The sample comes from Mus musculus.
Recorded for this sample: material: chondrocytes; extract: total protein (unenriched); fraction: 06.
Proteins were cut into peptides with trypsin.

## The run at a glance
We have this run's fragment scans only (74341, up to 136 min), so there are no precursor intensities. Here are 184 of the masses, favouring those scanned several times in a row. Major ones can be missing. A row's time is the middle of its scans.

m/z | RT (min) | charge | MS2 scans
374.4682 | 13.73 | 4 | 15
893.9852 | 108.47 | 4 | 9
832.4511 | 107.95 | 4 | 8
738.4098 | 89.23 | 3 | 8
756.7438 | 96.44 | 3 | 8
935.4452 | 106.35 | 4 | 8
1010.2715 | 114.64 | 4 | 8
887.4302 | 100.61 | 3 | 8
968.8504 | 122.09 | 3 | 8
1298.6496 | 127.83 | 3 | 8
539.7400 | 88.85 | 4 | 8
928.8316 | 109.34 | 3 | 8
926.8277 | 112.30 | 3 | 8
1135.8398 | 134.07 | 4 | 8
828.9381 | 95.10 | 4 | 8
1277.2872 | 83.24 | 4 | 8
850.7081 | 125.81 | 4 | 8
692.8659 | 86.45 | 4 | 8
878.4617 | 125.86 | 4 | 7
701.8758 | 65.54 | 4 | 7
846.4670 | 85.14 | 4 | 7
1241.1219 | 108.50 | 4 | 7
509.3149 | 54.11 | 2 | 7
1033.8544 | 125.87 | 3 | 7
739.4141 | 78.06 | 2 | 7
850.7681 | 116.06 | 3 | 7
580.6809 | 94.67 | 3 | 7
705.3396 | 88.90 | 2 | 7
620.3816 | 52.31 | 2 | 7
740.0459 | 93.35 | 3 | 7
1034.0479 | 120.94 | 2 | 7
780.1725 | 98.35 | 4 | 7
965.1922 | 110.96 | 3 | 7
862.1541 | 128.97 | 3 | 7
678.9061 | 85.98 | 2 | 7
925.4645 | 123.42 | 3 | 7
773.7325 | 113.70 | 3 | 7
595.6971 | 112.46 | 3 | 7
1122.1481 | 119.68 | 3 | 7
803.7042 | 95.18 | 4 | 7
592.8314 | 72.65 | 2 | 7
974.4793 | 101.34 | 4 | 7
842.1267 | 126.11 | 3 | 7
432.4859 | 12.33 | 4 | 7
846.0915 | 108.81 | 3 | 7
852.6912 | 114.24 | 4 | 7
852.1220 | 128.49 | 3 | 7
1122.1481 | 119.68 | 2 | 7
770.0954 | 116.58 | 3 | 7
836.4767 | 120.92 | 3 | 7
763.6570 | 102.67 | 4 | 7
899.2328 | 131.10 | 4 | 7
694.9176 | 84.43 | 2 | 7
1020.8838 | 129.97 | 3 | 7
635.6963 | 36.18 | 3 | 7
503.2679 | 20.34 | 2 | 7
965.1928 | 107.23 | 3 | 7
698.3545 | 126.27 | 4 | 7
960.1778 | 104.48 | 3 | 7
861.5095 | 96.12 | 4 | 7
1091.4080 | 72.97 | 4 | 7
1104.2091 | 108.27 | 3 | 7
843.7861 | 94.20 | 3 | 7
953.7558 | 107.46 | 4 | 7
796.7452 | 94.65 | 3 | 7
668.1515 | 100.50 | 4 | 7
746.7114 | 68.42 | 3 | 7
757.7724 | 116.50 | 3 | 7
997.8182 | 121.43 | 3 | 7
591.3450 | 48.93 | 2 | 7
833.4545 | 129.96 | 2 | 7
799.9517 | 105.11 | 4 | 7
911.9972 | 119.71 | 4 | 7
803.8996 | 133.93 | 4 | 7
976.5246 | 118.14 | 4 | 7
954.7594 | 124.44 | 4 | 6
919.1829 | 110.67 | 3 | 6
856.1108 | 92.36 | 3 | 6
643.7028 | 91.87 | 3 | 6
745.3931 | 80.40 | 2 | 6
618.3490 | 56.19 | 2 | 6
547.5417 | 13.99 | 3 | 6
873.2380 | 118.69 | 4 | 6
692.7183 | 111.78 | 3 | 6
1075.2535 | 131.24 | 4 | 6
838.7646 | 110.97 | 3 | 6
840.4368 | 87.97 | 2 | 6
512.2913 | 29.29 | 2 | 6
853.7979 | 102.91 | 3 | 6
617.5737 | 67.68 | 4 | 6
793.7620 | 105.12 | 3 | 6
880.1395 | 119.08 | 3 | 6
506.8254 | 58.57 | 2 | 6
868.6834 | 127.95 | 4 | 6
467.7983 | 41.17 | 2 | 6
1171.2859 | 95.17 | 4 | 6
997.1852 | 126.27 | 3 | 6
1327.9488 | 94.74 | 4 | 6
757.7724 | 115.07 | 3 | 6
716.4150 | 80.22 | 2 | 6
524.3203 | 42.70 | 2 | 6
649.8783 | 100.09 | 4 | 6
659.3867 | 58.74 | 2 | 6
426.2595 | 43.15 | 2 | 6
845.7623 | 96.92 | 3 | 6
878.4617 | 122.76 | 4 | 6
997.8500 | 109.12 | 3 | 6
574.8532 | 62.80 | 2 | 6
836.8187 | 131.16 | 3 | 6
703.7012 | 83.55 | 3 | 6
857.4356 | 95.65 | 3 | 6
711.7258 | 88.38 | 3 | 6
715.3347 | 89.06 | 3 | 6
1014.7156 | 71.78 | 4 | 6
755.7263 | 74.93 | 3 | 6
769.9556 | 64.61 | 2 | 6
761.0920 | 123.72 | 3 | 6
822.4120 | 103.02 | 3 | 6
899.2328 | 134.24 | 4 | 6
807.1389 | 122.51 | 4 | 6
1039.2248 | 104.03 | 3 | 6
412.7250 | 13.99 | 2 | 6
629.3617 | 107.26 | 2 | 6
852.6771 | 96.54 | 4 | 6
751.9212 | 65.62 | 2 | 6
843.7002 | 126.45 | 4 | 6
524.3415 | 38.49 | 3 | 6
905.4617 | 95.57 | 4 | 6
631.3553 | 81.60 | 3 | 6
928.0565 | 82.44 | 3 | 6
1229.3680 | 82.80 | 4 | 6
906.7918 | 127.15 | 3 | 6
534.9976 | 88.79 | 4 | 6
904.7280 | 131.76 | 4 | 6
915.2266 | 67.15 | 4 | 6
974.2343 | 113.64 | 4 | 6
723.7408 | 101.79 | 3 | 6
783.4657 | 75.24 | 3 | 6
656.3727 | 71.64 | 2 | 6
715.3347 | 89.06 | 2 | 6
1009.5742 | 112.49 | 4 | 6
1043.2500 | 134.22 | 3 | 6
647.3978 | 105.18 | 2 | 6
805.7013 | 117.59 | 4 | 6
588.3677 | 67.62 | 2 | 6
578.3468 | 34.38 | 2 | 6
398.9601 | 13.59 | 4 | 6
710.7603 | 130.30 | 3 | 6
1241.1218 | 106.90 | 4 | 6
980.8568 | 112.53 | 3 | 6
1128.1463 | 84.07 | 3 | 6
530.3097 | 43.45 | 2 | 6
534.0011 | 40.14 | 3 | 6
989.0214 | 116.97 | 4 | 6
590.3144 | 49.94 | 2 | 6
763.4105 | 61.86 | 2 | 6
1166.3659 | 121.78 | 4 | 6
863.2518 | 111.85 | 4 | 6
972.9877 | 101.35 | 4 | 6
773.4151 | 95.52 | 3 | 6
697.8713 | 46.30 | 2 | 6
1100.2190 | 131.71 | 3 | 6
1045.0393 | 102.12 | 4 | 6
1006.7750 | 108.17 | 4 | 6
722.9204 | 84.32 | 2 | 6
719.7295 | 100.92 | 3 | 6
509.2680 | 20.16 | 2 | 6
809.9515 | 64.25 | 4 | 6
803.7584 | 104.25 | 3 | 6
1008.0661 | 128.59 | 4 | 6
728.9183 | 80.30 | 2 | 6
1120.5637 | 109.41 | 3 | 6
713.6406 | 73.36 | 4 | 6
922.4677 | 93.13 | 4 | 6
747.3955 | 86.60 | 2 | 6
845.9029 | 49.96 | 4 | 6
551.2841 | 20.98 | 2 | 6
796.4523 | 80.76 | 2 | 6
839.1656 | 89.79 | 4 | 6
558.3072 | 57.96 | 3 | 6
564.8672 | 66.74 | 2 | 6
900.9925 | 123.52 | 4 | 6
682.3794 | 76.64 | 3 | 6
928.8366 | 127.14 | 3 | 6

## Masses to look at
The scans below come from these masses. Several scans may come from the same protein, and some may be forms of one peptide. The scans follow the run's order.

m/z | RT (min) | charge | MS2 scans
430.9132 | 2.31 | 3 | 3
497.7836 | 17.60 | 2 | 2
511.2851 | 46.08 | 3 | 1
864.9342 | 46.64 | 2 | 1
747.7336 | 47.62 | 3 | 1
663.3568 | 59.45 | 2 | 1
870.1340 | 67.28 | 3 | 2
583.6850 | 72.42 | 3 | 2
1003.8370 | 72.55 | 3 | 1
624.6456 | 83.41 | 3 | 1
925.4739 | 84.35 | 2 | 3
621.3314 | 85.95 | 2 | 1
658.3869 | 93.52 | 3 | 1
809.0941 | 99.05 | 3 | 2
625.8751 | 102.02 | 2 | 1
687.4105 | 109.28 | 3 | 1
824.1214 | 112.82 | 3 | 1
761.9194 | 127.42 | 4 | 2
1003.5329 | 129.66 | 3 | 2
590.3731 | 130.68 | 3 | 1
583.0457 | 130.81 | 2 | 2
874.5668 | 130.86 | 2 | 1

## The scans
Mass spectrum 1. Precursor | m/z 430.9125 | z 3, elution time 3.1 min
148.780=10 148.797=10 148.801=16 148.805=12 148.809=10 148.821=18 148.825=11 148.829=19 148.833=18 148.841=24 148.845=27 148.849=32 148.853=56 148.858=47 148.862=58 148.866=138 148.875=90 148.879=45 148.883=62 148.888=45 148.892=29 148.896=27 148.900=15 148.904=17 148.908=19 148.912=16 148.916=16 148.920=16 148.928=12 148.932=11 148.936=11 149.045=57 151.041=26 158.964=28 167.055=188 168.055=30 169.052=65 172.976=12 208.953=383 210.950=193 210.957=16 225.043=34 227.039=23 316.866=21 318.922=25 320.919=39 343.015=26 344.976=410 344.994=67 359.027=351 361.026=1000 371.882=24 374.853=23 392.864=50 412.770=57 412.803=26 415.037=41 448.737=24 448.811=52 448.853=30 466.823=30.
Sequences that fit: none found

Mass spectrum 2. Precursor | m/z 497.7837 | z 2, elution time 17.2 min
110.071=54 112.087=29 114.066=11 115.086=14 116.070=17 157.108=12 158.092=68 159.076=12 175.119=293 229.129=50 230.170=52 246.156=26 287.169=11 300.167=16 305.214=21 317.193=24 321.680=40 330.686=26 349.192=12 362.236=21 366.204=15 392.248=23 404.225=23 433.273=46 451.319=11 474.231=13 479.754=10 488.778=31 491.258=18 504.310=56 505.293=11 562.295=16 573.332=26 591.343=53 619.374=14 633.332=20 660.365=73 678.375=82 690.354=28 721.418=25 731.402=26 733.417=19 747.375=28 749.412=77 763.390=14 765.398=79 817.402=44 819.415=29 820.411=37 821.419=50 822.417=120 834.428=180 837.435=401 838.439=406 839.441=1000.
Sequences that fit:
* [TMTpro]-GAASSAAR, confident
From: Secretory carrier-associated membrane protein 2 (Scamp2, Q9ERN0)
Assignments:
- 175.119: y1
- 246.156: y2
- 317.193: y3
- 404.225: y4
- 491.258: y5
- 562.295: y6
- 633.332: y7
- 362.236: b1
- 433.273: b2
- 504.310: b3
- 591.343: b4
- 678.375: b5
- 749.412: b6
- 157.108: y1-18
- 158.092: y1-17
- 229.129: y2-17
- 300.167: y3-17
- 474.231: y5-17
- 573.332: b4-18
- 660.365: b5-18
- 731.402: b6-18
- 721.418: a6
- 488.778: precursor-18^2
- 112.087: imm R-17
- 305.214: cleaved tag

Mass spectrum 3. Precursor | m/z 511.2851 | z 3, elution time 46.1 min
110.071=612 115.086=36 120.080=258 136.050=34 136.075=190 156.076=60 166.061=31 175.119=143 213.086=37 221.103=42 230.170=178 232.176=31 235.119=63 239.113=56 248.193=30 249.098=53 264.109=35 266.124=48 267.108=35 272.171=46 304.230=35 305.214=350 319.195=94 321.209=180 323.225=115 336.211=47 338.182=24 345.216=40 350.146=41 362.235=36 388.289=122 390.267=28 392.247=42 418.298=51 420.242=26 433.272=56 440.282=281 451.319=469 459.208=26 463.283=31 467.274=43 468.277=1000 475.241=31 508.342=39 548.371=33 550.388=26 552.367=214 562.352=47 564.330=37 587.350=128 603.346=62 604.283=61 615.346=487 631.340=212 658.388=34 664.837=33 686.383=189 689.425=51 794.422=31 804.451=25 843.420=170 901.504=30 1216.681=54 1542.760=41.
Sequences that fit:
* [TMTpro]-YYPDHTK[TMTpro], confident
From: Protein O-mannosyl-transferase TMTC3 (Tmtc3, Q8BRH0)
Assignments:
- 451.319: y1
- 552.367: y2
- 689.425: y3
- 345.216: y3^2
- 804.451: y4
- 901.504: y5
- 468.277: b1
- 631.340: b2
- 843.420: b4
- 336.211: y3-18^2
- 440.282: a1
- 603.346: a2
- 213.086: internal-PD
- 221.103: internal-HT-18
- 239.113: internal-HT
- 350.146: internal-PDH
- 110.071: imm H
- 136.075: imm Y
- 305.214: cleaved tag

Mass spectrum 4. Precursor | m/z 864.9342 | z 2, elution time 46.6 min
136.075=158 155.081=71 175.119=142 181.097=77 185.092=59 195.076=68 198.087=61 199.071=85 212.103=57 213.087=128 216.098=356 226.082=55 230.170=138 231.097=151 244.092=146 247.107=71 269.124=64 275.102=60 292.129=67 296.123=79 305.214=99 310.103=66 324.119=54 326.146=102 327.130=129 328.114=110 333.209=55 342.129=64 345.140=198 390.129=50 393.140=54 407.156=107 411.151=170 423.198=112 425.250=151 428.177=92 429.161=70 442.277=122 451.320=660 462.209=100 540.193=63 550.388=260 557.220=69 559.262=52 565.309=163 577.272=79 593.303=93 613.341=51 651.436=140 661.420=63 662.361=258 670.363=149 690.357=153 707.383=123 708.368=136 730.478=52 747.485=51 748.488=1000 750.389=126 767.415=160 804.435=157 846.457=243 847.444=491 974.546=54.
Sequences that fit:
* TNETEYQDPTVK[TMTpro], confident
From: Calcium uptake protein 2, mitochondrial (Micu2, Q8CD10)
Assignments:
- 451.320: y1
- 550.388: y2
- 651.436: y3
- 748.488: y4
- 216.098: b2
- 345.140: b3
- 730.478: y4-18
- 974.546: y6-17
- 198.087: b2-18
- 199.071: b2-17
- 327.130: b3-18
- 328.114: b3-17
- 428.177: b4-18
- 429.161: b4-17
- 557.220: b5-18
- 407.156: internal-YQD
- 136.075: imm Y
- 305.214: cleaved tag

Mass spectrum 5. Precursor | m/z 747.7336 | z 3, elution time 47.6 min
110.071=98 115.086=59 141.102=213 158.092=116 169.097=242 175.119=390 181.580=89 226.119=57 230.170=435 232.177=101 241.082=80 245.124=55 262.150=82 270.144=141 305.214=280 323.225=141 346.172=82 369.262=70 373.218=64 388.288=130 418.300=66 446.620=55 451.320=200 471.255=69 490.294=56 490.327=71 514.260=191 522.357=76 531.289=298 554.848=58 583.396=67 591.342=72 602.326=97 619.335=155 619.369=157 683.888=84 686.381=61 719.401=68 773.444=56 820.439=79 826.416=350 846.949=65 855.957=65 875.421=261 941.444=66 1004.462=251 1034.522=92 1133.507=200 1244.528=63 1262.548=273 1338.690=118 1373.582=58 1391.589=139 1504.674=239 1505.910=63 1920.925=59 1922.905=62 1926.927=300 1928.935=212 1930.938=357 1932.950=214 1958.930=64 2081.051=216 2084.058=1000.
Sequences that fit:
* [TMTpro]-K[TMTpro]LEEEEEGSAPATSR, confident
From: Targeting protein for Xklp2 (Tpx2, A2APB8)
Assignments:
- 175.119: y1
- 262.150: y2
- 531.289: y5
- 602.326: y6
- 875.421: y9
- 1004.462: y10
- 1133.507: y11
- 1262.548: y12
- 1391.589: y13
- 1504.674: y14
- 369.262: b1^2
- 490.327: b3^2
- 554.848: b4^2
- 619.369: b5^2
- 683.888: b6^2
- 820.439: b9^2
- 855.957: b10^2
- 158.092: y1-17
- 245.124: y2-17
- 346.172: y3-17
- 514.260: y5-17
- 1244.528: y12-18
- 1373.582: y13-18
- 846.949: b10-18^2
- 270.144: internal-PAT
- 305.214: cleaved tag

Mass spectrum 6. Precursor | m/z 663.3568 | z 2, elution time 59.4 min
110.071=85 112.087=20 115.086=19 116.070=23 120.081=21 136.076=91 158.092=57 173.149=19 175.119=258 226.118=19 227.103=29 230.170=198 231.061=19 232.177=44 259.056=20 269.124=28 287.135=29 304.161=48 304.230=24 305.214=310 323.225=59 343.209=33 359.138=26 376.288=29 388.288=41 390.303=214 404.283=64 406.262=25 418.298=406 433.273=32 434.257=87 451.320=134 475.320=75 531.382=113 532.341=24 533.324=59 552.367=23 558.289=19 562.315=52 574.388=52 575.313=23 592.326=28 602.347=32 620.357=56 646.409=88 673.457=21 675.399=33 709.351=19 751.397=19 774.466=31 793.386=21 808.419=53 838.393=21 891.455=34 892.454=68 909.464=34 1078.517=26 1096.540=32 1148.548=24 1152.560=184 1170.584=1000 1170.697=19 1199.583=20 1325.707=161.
Sequences that fit:
* [TMTpro]-EVSMGTIER, confident
From: Midasin (Mdn1, A2ANY6)
Assignments:
- 175.119: y1
- 304.161: y2
- 575.313: y5
- 793.386: y7
- 892.454: y8
- 434.257: b1
- 533.324: b2
- 620.357: b3
- 751.397: b4
- 808.419: b5
- 909.464: b6
- 158.092: y1-17
- 287.135: y2-17
- 558.289: y5-17
- 602.347: b3-18
- 891.455: b6-18
- 406.262: a1
- 1325.707: precursor
- 112.087: imm R-17
- 305.214: cleaved tag

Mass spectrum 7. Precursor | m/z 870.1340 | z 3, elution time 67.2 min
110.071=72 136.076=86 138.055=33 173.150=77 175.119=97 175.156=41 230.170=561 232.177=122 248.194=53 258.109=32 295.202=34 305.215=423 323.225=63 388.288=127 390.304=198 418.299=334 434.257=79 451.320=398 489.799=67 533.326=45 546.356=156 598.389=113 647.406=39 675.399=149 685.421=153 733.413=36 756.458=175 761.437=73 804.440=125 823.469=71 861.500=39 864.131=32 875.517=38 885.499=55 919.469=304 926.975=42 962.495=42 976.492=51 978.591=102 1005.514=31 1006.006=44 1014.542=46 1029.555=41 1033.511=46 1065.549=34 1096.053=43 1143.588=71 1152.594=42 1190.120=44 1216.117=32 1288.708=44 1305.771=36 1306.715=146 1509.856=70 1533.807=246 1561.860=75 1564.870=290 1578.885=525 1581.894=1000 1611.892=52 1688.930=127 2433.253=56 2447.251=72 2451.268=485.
Sequences that fit:
* [TMTpro]-LQEEDGGK[TMTpro]EEEASFK[TMTpro], confident
From: Midasin (Mdn1, A2ANY6)
Assignments:
- 451.320: y1
- 598.389: y2
- 685.421: y3
- 756.458: y4
- 885.499: y5
- 1014.542: y6
- 1143.588: y7
- 1096.053: y14^2
- 418.299: b1
- 546.356: b2
- 675.399: b3
- 804.440: b4
- 919.469: b5
- 976.492: b6
- 1033.511: b7
- 733.413: b8^2
- 926.975: b11^2
- 962.495: b12^2
- 1006.006: b13^2
- 390.304: a1
- 647.406: a3
- 1005.514: a7
- 864.131: precursor-18^3
- 305.215: cleaved tag

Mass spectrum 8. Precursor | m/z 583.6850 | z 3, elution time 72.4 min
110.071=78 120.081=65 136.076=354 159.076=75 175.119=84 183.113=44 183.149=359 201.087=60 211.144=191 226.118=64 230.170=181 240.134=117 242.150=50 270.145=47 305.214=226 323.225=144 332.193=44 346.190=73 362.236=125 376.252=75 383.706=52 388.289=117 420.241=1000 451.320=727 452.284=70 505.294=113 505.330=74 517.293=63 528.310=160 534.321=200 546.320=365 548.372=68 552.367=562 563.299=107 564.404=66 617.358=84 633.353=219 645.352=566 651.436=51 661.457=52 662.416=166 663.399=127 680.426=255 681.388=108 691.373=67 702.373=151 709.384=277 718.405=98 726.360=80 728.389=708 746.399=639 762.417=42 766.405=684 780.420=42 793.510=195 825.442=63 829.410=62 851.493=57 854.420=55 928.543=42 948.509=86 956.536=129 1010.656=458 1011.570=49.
Sequences that fit:
* [TMTpro]-DPQTPILQTK[TMTpro], confident
From: Targeting protein for Xklp2 (Tpx2, A2APB8)
Assignments:
- 451.320: y1
- 552.367: y2
- 680.426: y3
- 793.510: y4
- 420.241: b1
- 517.293: b2
- 645.352: b3
- 746.399: b4
- 956.536: b6
- 662.416: y3-18
- 663.399: y3-17
- 728.389: b4-18
- 825.442: b5-18
- 617.358: a3
- 718.405: a4
- 928.543: a6
- 183.149: internal-PI-28
- 211.144: internal-PI
- 226.118: internal-PQ
- 242.150: internal-LQ
- 452.284: internal-PILQ
- 305.214: cleaved tag

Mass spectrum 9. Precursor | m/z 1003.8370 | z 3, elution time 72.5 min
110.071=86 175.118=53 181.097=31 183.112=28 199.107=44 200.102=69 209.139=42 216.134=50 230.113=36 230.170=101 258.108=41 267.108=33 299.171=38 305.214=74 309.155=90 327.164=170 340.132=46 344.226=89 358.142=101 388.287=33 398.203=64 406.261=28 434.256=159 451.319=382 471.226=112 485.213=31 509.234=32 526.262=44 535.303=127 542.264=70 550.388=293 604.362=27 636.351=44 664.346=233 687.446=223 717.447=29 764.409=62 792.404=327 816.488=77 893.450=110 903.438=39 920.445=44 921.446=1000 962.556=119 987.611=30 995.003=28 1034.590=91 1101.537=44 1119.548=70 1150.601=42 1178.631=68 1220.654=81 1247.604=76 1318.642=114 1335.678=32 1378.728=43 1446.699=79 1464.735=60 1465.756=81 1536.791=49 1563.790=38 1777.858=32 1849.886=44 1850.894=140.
Sequences that fit:
* [TMTpro]-ETEQEPTQAQVEDADAFEHVK[TMTpro], confident
From: Midasin (Mdn1, A2ANY6)
Assignments:
- 451.319: y1
- 550.388: y2
- 687.446: y3
- 344.226: y3^2
- 816.488: y4
- 1034.590: y6
- 1220.654: y8
- 1335.678: y9
- 1464.735: y10
- 1563.790: y11
- 434.256: b1
- 535.303: b2
- 664.346: b3
- 792.404: b4
- 921.446: b5
- 1119.548: b7
- 1247.604: b8
- 1318.642: b9
- 1446.699: b10
- 903.438: b5-18
- 1101.537: b7-18
- 406.261: a1
- 636.351: a3
- 764.409: a4
- 893.450: a5
- 181.097: internal-PT-18
- 199.107: internal-PT
- 200.102: internal-QA
- 230.113: internal-TQ
- 258.108: internal-EQ
- 267.108: internal-EH
- 299.171: internal-AQV
- 309.155: internal-PTQ-18
- 327.164: internal-PTQ
- 398.203: internal-PTQA
- 485.213: internal-AFEH
- 526.262: internal-PTQAQ
- 110.071: imm H
- 305.214: cleaved tag

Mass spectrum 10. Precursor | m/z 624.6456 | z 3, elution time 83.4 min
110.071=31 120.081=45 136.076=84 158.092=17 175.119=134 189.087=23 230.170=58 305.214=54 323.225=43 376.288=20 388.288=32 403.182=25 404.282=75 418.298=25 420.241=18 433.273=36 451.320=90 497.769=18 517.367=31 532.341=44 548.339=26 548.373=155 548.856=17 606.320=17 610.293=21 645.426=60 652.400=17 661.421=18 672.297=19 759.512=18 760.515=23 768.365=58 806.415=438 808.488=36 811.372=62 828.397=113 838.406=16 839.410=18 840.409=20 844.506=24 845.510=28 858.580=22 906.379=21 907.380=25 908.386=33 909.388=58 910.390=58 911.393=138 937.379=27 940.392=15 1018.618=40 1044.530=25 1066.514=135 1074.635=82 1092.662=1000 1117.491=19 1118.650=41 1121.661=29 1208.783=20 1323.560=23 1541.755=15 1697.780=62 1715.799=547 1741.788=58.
Sequences that fit:
* [TMTpro]-GAVYSFDPVGSYQR, carrying a sodium ion in place of a proton (+21.982 Da) at an undetermined site, possible
From: Proteasome subunit beta type-1 (Psmb1, O09061), if the peptide is right
Assignments:
- 175.119: y1
- 610.293: y5
- 806.415: y7
- 433.273: b2
- 532.341: b3
- 1066.514: b7
- 158.092: y1-17
- 1323.560: y11-17
- 120.081: imm F
- 136.076: imm Y
- 305.214: cleaved tag

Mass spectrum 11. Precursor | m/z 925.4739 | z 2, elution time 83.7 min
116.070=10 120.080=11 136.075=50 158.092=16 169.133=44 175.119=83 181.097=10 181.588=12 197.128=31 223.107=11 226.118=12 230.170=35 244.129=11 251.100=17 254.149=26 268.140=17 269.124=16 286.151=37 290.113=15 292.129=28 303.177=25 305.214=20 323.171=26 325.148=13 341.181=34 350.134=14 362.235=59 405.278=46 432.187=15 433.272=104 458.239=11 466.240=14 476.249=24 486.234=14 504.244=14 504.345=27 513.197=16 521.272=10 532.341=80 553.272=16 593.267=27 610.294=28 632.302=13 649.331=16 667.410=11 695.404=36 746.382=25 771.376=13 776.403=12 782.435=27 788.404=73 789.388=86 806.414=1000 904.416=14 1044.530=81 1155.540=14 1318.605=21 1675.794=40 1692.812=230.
Sequences that fit:
* [TMTpro]-GAVYSFDPVGSYQR, confident
From: Proteasome subunit beta type-1 (Psmb1, O09061)
Assignments:
- 175.119: y1
- 303.177: y2
- 466.240: y3
- 553.272: y4
- 610.294: y5
- 806.414: y7
- 1155.540: y10
- 1318.605: y11
- 362.235: b1
- 433.272: b2
- 532.341: b3
- 695.404: b4
- 782.435: b5
- 1044.530: b7
- 158.092: y1-17
- 286.151: y2-17
- 593.267: y5-17
- 788.404: y7-18
- 789.388: y7-17
- 904.416: y8-17
- 405.278: a2
- 504.345: a3
- 667.410: a4
- 169.133: internal-PV-28
- 197.128: internal-PV
- 223.107: internal-YS-28
- 226.118: internal-VGS-18
- 244.129: internal-VGS
- 251.100: internal-YS
- 254.149: internal-PVG
- 292.129: internal-YQ
- 341.181: internal-PVGS
- 350.134: internal-SFD
- 504.244: internal-PVGSY
- 513.197: internal-YSFD
- 632.302: internal-PVGSYQ
- 120.080: imm F
- 136.075: imm Y
- 305.214: cleaved tag

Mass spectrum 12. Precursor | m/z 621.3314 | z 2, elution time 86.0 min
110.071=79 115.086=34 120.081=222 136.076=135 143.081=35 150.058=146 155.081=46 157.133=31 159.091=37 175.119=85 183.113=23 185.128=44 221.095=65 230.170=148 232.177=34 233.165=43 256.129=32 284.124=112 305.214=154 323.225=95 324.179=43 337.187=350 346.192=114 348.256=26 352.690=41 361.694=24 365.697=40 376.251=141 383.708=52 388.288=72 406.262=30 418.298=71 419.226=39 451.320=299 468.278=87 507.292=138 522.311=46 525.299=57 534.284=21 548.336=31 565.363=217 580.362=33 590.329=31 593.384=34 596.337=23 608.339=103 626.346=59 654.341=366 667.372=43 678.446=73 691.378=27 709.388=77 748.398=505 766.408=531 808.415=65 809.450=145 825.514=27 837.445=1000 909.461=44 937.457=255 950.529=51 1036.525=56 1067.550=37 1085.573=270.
Sequences that fit:
* [TMTpro]-AMTTGAIAAM, confident
From: Proteasome subunit beta type-1 (Psmb1, O09061)
Assignments:
- 150.058: y1
- 221.095: y2
- 376.251: b1
- 507.292: b2
- 608.339: b3
- 709.388: b4
- 766.408: b5
- 837.445: b6
- 950.529: b7
- 590.329: b3-18
- 691.378: b4-18
- 748.398: b5-18
- 348.256: a1
- 809.450: a6
- 305.214: cleaved tag

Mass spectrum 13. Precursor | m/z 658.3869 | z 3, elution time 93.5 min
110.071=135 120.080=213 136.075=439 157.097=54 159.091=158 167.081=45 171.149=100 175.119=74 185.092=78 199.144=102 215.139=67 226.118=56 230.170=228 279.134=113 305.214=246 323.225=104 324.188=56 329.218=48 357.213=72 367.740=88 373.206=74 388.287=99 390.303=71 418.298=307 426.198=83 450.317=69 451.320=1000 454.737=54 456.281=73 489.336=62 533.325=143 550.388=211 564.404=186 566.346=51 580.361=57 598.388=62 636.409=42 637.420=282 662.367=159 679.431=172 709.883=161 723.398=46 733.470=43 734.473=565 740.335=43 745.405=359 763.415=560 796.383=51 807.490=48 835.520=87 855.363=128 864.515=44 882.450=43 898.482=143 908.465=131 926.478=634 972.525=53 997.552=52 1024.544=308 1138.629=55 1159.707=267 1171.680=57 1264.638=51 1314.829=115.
Sequences that fit:
* [TMTpro]-IDETYVLTPSVK[TMTpro], confident
From: Midasin (Mdn1, A2ANY6)
Assignments:
- 451.320: y1
- 550.388: y2
- 637.420: y3
- 734.473: y4
- 367.740: y4^2
- 835.520: y5
- 418.298: b1
- 533.325: b2
- 662.367: b3
- 763.415: b4
- 926.478: b5
- 1138.629: b7
- 745.405: b4-18
- 908.465: b5-18
- 390.303: a1
- 898.482: a5
- 157.097: internal-PS-28
- 167.081: internal-PS-18
- 185.092: internal-PS
- 215.139: internal-LT
- 136.075: imm Y
- 305.214: cleaved tag

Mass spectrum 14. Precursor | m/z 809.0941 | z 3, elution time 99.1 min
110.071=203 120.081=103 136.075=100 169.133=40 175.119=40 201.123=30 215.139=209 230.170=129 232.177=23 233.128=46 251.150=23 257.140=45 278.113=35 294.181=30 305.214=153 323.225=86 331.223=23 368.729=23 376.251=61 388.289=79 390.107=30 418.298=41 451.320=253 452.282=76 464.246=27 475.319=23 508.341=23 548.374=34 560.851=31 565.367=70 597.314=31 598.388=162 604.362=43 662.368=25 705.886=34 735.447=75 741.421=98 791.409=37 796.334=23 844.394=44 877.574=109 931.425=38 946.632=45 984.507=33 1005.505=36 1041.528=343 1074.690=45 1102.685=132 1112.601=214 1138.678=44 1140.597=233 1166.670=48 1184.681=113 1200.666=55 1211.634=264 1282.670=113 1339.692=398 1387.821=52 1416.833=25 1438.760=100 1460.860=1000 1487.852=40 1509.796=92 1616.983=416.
Sequences that fit:
* [TMTpro]-AVEHADGGVAAGVAVLDNPYPV, confident
From: Glutathione synthetase (Gss, P51855)
Assignments:
- 215.139: y2
- 376.251: b1
- 475.319: b2
- 604.362: b3
- 741.421: b4
- 464.246: b6^2
- 984.507: b7
- 1041.528: b8
- 1140.597: b9
- 1211.634: b10
- 1282.670: b11
- 1339.692: b12
- 1438.760: b13
- 1509.796: b14
- 597.314: b10-18^2
- 1112.601: a9
- 110.071: imm H
- 136.075: imm Y
- 305.214: cleaved tag

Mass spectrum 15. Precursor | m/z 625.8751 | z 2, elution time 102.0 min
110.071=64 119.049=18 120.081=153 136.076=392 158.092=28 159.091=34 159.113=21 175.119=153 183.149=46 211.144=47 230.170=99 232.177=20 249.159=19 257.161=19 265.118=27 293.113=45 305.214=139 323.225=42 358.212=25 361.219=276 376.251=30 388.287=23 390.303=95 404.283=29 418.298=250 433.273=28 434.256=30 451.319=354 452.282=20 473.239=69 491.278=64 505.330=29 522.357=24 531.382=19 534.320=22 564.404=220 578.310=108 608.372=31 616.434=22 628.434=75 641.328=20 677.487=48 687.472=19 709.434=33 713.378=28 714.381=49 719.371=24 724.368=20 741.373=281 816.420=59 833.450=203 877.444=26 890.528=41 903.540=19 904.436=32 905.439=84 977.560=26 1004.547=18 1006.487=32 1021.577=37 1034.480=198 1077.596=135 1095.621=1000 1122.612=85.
Sequences that fit:
* [TMTpro]-LPLFDSVR, probable
From: Integrator complex subunit 1 (Ints1, Q6P4S8)
Assignments:
- 175.119: y1
- 361.219: y3
- 833.450: y7
- 418.298: b1
- 628.434: b3
- 890.528: b5
- 977.560: b6
- 158.092: y1-17
- 257.161: y2-17
- 719.371: y6-17
- 816.420: y7-17
- 390.303: a1
- 358.212: internal-PLF
- 473.239: internal-PLFD
- 120.081: imm F
- 305.214: cleaved tag

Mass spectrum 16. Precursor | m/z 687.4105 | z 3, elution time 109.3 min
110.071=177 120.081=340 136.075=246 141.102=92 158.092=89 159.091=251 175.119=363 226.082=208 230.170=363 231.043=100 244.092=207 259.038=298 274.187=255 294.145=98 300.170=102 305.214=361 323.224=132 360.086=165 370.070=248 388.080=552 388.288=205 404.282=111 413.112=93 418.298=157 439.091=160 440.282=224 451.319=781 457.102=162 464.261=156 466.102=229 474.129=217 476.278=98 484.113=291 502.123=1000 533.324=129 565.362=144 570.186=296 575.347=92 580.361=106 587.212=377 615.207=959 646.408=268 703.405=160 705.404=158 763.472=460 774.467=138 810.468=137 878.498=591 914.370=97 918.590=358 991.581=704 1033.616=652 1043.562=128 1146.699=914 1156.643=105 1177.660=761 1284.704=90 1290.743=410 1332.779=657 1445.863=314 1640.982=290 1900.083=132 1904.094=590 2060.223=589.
Sequences that fit:
* [TMTpro]-DLLLQLYLQRPEVR, probable
From: Integrator complex subunit 1 (Ints1, Q6P4S8)
Assignments:
- 175.119: y1
- 274.187: y2
- 1640.982: y13
- 533.324: b2
- 646.408: b3
- 158.092: y1-17
- 1043.562: y8-17
- 1156.643: y9-17
- 1284.704: y10-17
- 2060.223: precursor
- 136.075: imm Y
- 305.214: cleaved tag

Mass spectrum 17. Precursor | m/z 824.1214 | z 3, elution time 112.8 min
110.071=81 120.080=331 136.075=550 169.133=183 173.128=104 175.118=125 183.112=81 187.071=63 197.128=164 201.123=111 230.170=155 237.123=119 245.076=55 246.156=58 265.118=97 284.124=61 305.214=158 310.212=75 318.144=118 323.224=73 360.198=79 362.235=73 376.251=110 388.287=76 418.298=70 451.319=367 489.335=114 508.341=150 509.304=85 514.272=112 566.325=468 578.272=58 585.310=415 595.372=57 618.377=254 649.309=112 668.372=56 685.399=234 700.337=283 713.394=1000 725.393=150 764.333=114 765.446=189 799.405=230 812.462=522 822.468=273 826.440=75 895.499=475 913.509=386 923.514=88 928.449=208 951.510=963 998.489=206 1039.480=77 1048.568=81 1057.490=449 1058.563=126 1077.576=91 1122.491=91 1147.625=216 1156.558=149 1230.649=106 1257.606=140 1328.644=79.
Sequences that fit:
* [TMTpro]-ALEFGEPVLLVGDTGC[Carbamidomethyl]GK[TMTpro], confident
From: Midasin (Mdn1, A2ANY6)
Assignments:
- 451.319: y1
- 508.341: y2
- 668.372: y3
- 725.393: y4
- 826.440: y5
- 998.489: y7
- 376.251: b1
- 489.335: b2
- 618.377: b3
- 765.446: b4
- 822.468: b5
- 951.510: b6
- 1048.568: b7
- 1147.625: b8
- 923.514: a6
- 284.124: internal-GEP
- 310.212: internal-PVL
- 120.080: imm F
- 305.214: cleaved tag

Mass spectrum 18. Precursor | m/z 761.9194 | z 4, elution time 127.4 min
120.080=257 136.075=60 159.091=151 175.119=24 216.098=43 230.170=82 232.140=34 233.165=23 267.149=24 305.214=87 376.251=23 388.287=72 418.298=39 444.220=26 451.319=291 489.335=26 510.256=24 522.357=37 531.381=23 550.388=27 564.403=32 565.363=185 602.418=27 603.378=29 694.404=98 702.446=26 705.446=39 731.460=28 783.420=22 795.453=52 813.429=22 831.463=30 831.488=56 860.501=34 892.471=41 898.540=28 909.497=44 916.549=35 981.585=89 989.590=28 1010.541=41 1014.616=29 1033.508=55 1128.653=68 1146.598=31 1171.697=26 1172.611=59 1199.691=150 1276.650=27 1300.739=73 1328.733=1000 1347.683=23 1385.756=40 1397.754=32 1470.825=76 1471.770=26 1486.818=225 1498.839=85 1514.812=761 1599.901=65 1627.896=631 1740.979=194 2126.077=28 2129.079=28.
Sequences that fit:
* [TMTpro]-K[TMTpro]EDFAEWLLFFTNTENK[TMTpro], confident
From: Calcium uptake protein 2, mitochondrial (Micu2, Q8CD10)
Assignments:
- 451.319: y1
- 565.363: y2
- 694.404: y3
- 795.453: y4
- 909.497: y5
- 1010.541: y6
- 981.585: b3
- 1128.653: b4
- 1199.691: b5
- 1328.733: b6
- 1514.812: b7
- 1627.896: b8
- 1740.979: b9
- 892.471: y5-17
- 1171.697: a5
- 1300.739: a6
- 1486.818: a7
- 1599.901: a8
- 216.098: internal-TN
- 120.080: imm F
- 159.091: imm W
- 305.214: cleaved tag

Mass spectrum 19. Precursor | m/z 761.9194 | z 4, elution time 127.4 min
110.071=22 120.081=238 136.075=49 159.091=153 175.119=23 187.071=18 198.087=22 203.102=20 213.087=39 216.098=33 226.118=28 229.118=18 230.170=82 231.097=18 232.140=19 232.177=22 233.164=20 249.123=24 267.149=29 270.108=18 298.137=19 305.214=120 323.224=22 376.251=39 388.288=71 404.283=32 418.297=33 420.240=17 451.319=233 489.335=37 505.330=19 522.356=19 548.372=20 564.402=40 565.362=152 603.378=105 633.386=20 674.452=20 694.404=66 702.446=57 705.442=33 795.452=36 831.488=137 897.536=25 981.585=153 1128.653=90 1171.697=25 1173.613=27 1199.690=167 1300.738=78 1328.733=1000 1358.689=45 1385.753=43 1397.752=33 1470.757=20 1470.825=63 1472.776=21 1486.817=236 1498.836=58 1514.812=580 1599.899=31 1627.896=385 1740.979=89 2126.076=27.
The same precursor as scan 18 and at about the same time. Recurring here: scan 18's b6, b7, b8, b9, y1, y2, y3 and y4.
Sequences that fit:
* [TMTpro]-K[TMTpro]EDFAEWLLFFTNTENK[TMTpro], confident
From: Calcium uptake protein 2, mitochondrial (Micu2, Q8CD10)
Assignments:
- 451.319: y1
- 565.362: y2
- 694.404: y3
- 795.452: y4
- 981.585: b3
- 1128.653: b4
- 1199.690: b5
- 1328.733: b6
- 1514.812: b7
- 1627.896: b8
- 1740.979: b9
- 1171.697: a5
- 1300.738: a6
- 1486.817: a7
- 1599.899: a8
- 198.087: internal-TN-18
- 203.102: internal-TE-28
- 213.087: internal-TE-18
- 216.098: internal-TN
- 231.097: internal-TE
- 249.123: internal-FT
- 120.081: imm F
- 159.091: imm W
- 305.214: cleaved tag

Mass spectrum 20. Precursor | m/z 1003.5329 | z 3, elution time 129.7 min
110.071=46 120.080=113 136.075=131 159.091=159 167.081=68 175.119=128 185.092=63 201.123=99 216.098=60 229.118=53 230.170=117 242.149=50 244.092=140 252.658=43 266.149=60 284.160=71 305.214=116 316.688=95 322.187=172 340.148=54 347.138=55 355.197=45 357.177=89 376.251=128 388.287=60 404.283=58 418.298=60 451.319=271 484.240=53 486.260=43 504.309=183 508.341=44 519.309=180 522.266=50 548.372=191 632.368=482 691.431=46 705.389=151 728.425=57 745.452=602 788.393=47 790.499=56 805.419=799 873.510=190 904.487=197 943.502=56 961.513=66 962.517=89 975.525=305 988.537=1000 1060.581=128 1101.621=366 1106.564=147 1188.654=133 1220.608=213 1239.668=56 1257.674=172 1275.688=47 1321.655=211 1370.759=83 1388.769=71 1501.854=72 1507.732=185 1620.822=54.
Sequences that fit:
* [TMTpro]-AQQLQDISSLLWTNMAVPSVAEFR, confident
From: Midasin (Mdn1, A2ANY6)
Assignments:
- 175.119: y1
- 322.187: y2
- 522.266: y4
- 805.419: y7
- 904.487: y8
- 975.525: y9
- 1106.564: y10
- 1220.608: y11
- 1321.655: y12
- 1507.732: y13
- 1620.822: y14
- 376.251: b1
- 504.309: b2
- 632.368: b3
- 745.452: b4
- 873.510: b5
- 988.537: b6
- 1101.621: b7
- 1188.654: b8
- 1275.688: b9
- 1388.769: b10
- 1501.854: b11
- 788.393: y7-17
- 728.425: b4-17
- 1257.674: b9-18
- 1370.759: b10-18
- 167.081: internal-PS-18
- 185.092: internal-PS
- 201.123: internal-IS
- 216.098: internal-TN
- 229.118: internal-DI
- 242.149: internal-QL
- 244.092: internal-QD
- 266.149: internal-VPS-18
- 284.160: internal-VPS
- 347.138: internal-TNM
- 355.197: internal-AVPS
- 357.177: internal-LQD
- 484.240: internal-PSVAE
- 120.080: imm F
- 159.091: imm W
- 305.214: cleaved tag

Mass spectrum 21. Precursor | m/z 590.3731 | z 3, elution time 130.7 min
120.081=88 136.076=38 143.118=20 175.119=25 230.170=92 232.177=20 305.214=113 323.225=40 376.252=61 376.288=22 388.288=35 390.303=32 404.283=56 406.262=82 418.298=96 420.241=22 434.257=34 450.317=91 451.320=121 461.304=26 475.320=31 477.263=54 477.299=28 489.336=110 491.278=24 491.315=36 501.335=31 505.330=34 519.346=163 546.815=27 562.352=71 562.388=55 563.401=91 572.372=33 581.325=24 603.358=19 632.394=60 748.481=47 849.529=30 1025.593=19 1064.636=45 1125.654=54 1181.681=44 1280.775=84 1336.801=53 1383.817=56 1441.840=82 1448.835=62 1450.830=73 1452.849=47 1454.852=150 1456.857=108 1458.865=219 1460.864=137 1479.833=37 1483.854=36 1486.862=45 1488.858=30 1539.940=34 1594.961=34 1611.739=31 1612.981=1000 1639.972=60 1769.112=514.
Sequences that fit: no reliable match

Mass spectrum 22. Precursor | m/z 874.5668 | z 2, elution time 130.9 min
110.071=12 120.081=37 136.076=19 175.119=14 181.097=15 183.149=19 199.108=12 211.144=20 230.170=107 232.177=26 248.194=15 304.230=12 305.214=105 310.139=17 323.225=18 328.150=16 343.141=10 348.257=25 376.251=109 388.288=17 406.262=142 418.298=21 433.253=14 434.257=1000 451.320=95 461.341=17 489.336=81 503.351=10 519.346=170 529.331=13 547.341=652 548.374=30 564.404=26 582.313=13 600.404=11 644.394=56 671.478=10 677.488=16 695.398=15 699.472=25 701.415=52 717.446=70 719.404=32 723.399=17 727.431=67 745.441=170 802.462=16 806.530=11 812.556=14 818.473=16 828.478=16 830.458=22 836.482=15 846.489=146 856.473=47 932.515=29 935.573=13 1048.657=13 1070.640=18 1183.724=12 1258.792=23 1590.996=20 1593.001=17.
Sequences that fit:
* [TMTpro]-ALPILEELLK[TMTpro] as its M+1 isotope, probable
From: Protein O-mannosyl-transferase TMTC3 (Tmtc3, Q8BRH0)
Assignments:
- 451.320: y1
- 564.404: y2
- 677.488: y3
- 806.530: y4
- 935.573: y5
- 1048.657: y6
- 1258.792: y8
- 376.251: b1
- 489.336: b2
- 699.472: b4
- 812.556: b5
- 1070.640: b7
- 1183.724: b8
- 348.257: a1
- 461.341: a2
- 671.478: a4
- 305.214: cleaved tag

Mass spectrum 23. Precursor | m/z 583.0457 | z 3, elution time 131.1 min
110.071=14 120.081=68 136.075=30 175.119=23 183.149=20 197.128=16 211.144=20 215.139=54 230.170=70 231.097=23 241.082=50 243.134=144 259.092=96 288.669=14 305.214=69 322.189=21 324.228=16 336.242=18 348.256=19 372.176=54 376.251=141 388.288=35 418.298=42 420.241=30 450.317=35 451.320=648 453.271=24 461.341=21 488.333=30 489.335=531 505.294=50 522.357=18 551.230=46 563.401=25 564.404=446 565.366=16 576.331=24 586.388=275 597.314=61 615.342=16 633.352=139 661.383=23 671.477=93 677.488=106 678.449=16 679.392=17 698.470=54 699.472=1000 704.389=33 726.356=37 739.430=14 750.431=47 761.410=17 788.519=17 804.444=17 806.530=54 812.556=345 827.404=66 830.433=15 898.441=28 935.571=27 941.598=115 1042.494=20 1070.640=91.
Sequences that fit:
* [TMTpro]-ALPILEELLK[TMTpro], confident
From: Protein O-mannosyl-transferase TMTC3 (Tmtc3, Q8BRH0)
Assignments:
- 451.320: y1
- 564.404: y2
- 677.488: y3
- 806.530: y4
- 935.571: y5
- 376.251: b1
- 489.335: b2
- 586.388: b3
- 699.472: b4
- 812.556: b5
- 941.598: b6
- 1070.640: b7
- 788.519: y4-18
- 348.256: a1
- 461.341: a2
- 671.477: a4
- 183.149: internal-LP-28
- 211.144: internal-LP
- 215.139: internal-LE-28
- 231.097: internal-EE-28
- 241.082: internal-EE-18
- 243.134: internal-LE
- 259.092: internal-EE
- 324.228: internal-LPI
- 372.176: internal-LEE
- 453.271: internal-PILE
- 305.214: cleaved tag

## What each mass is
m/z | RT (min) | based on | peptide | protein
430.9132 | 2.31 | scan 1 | not assigned | -
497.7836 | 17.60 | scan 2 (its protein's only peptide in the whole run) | [TMTpro]-GAASSAAR | Scamp2 (rests on one peptide)
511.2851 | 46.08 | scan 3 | [TMTpro]-YYPDHTK[TMTpro] | Tmtc3
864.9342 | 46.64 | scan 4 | TNETEYQDPTVK[TMTpro] | Micu2
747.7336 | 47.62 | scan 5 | [TMTpro]-K[TMTpro]LEEEEEGSAPATSR | Tpx2
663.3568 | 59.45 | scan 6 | [TMTpro]-EVSMGTIER | Mdn1
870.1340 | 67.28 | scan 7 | [TMTpro]-LQEEDGGK[TMTpro]EEEASFK[TMTpro] | Mdn1
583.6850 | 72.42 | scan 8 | [TMTpro]-DPQTPILQTK[TMTpro] | Tpx2
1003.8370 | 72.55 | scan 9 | [TMTpro]-ETEQEPTQAQVEDADAFEHVK[TMTpro] | Mdn1
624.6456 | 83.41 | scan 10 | [TMTpro]-GAVYSFDPVGSYQR and a sodium ion in place of a proton (+21.982 Da), position not fixed by the fragments (only a guess) | Psmb1, if the peptide is right
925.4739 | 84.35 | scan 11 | [TMTpro]-GAVYSFDPVGSYQR | Psmb1
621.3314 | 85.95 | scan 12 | [TMTpro]-AMTTGAIAAM | Psmb1
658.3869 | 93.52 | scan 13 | [TMTpro]-IDETYVLTPSVK[TMTpro] | Mdn1
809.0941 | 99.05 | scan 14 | [TMTpro]-AVEHADGGVAAGVAVLDNPYPV | Gss
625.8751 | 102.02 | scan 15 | [TMTpro]-LPLFDSVR | Ints1
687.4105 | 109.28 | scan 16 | [TMTpro]-DLLLQLYLQRPEVR | Ints1
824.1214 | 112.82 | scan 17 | [TMTpro]-ALEFGEPVLLVGDTGC[Carbamidomethyl]GK[TMTpro] | Mdn1
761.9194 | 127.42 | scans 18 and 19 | [TMTpro]-K[TMTpro]EDFAEWLLFFTNTENK[TMTpro] | Micu2
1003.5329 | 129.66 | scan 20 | [TMTpro]-AQQLQDISSLLWTNMAVPSVAEFR | Mdn1
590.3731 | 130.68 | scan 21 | not assigned | -
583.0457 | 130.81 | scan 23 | [TMTpro]-ALPILEELLK[TMTpro] | Tmtc3
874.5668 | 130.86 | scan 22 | [TMTpro]-ALPILEELLK[TMTpro] as its M+1 isotope | Tmtc3

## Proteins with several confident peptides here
- Scans 3, 22 and 23: 2 peptides of Protein O-mannosyl-transferase TMTC3 (Tmtc3, Q8BRH0). These scans cover residues 726-742 of its 920 residues.
- Scans 4, 18 and 19: 2 peptides of Calcium uptake protein 2, mitochondrial (Micu2, Q8CD10). These scans cover residues 212-223 and 277-293 of its 432 residues.
- Scans 5 and 8: 2 peptides of Targeting protein for Xklp2 (Tpx2, A2APB8). These scans cover residues 168-182 and 366-375 of its 745 residues.
- Scans 6, 7, 9, 13, 17 and 20: 6 peptides of Midasin (Mdn1, A2ANY6). These scans cover residues 1048-1059, 1375-1392, 3097-3120, 4207-4215, 4529-4543 and 5126-5146 of its 5589 residues.
- Scans 11 and 12: 2 peptides of Proteasome subunit beta type-1 (Psmb1, O09061). These scans cover residues 109-118 and 146-159 of its 240 residues. Scan 10 may belong here too.
- Scans 15 and 16: 2 peptides of Integrator complex subunit 1 (Ints1, Q6P4S8). These scans cover residues 1038-1045 and 1806-1819 of its 2195 residues.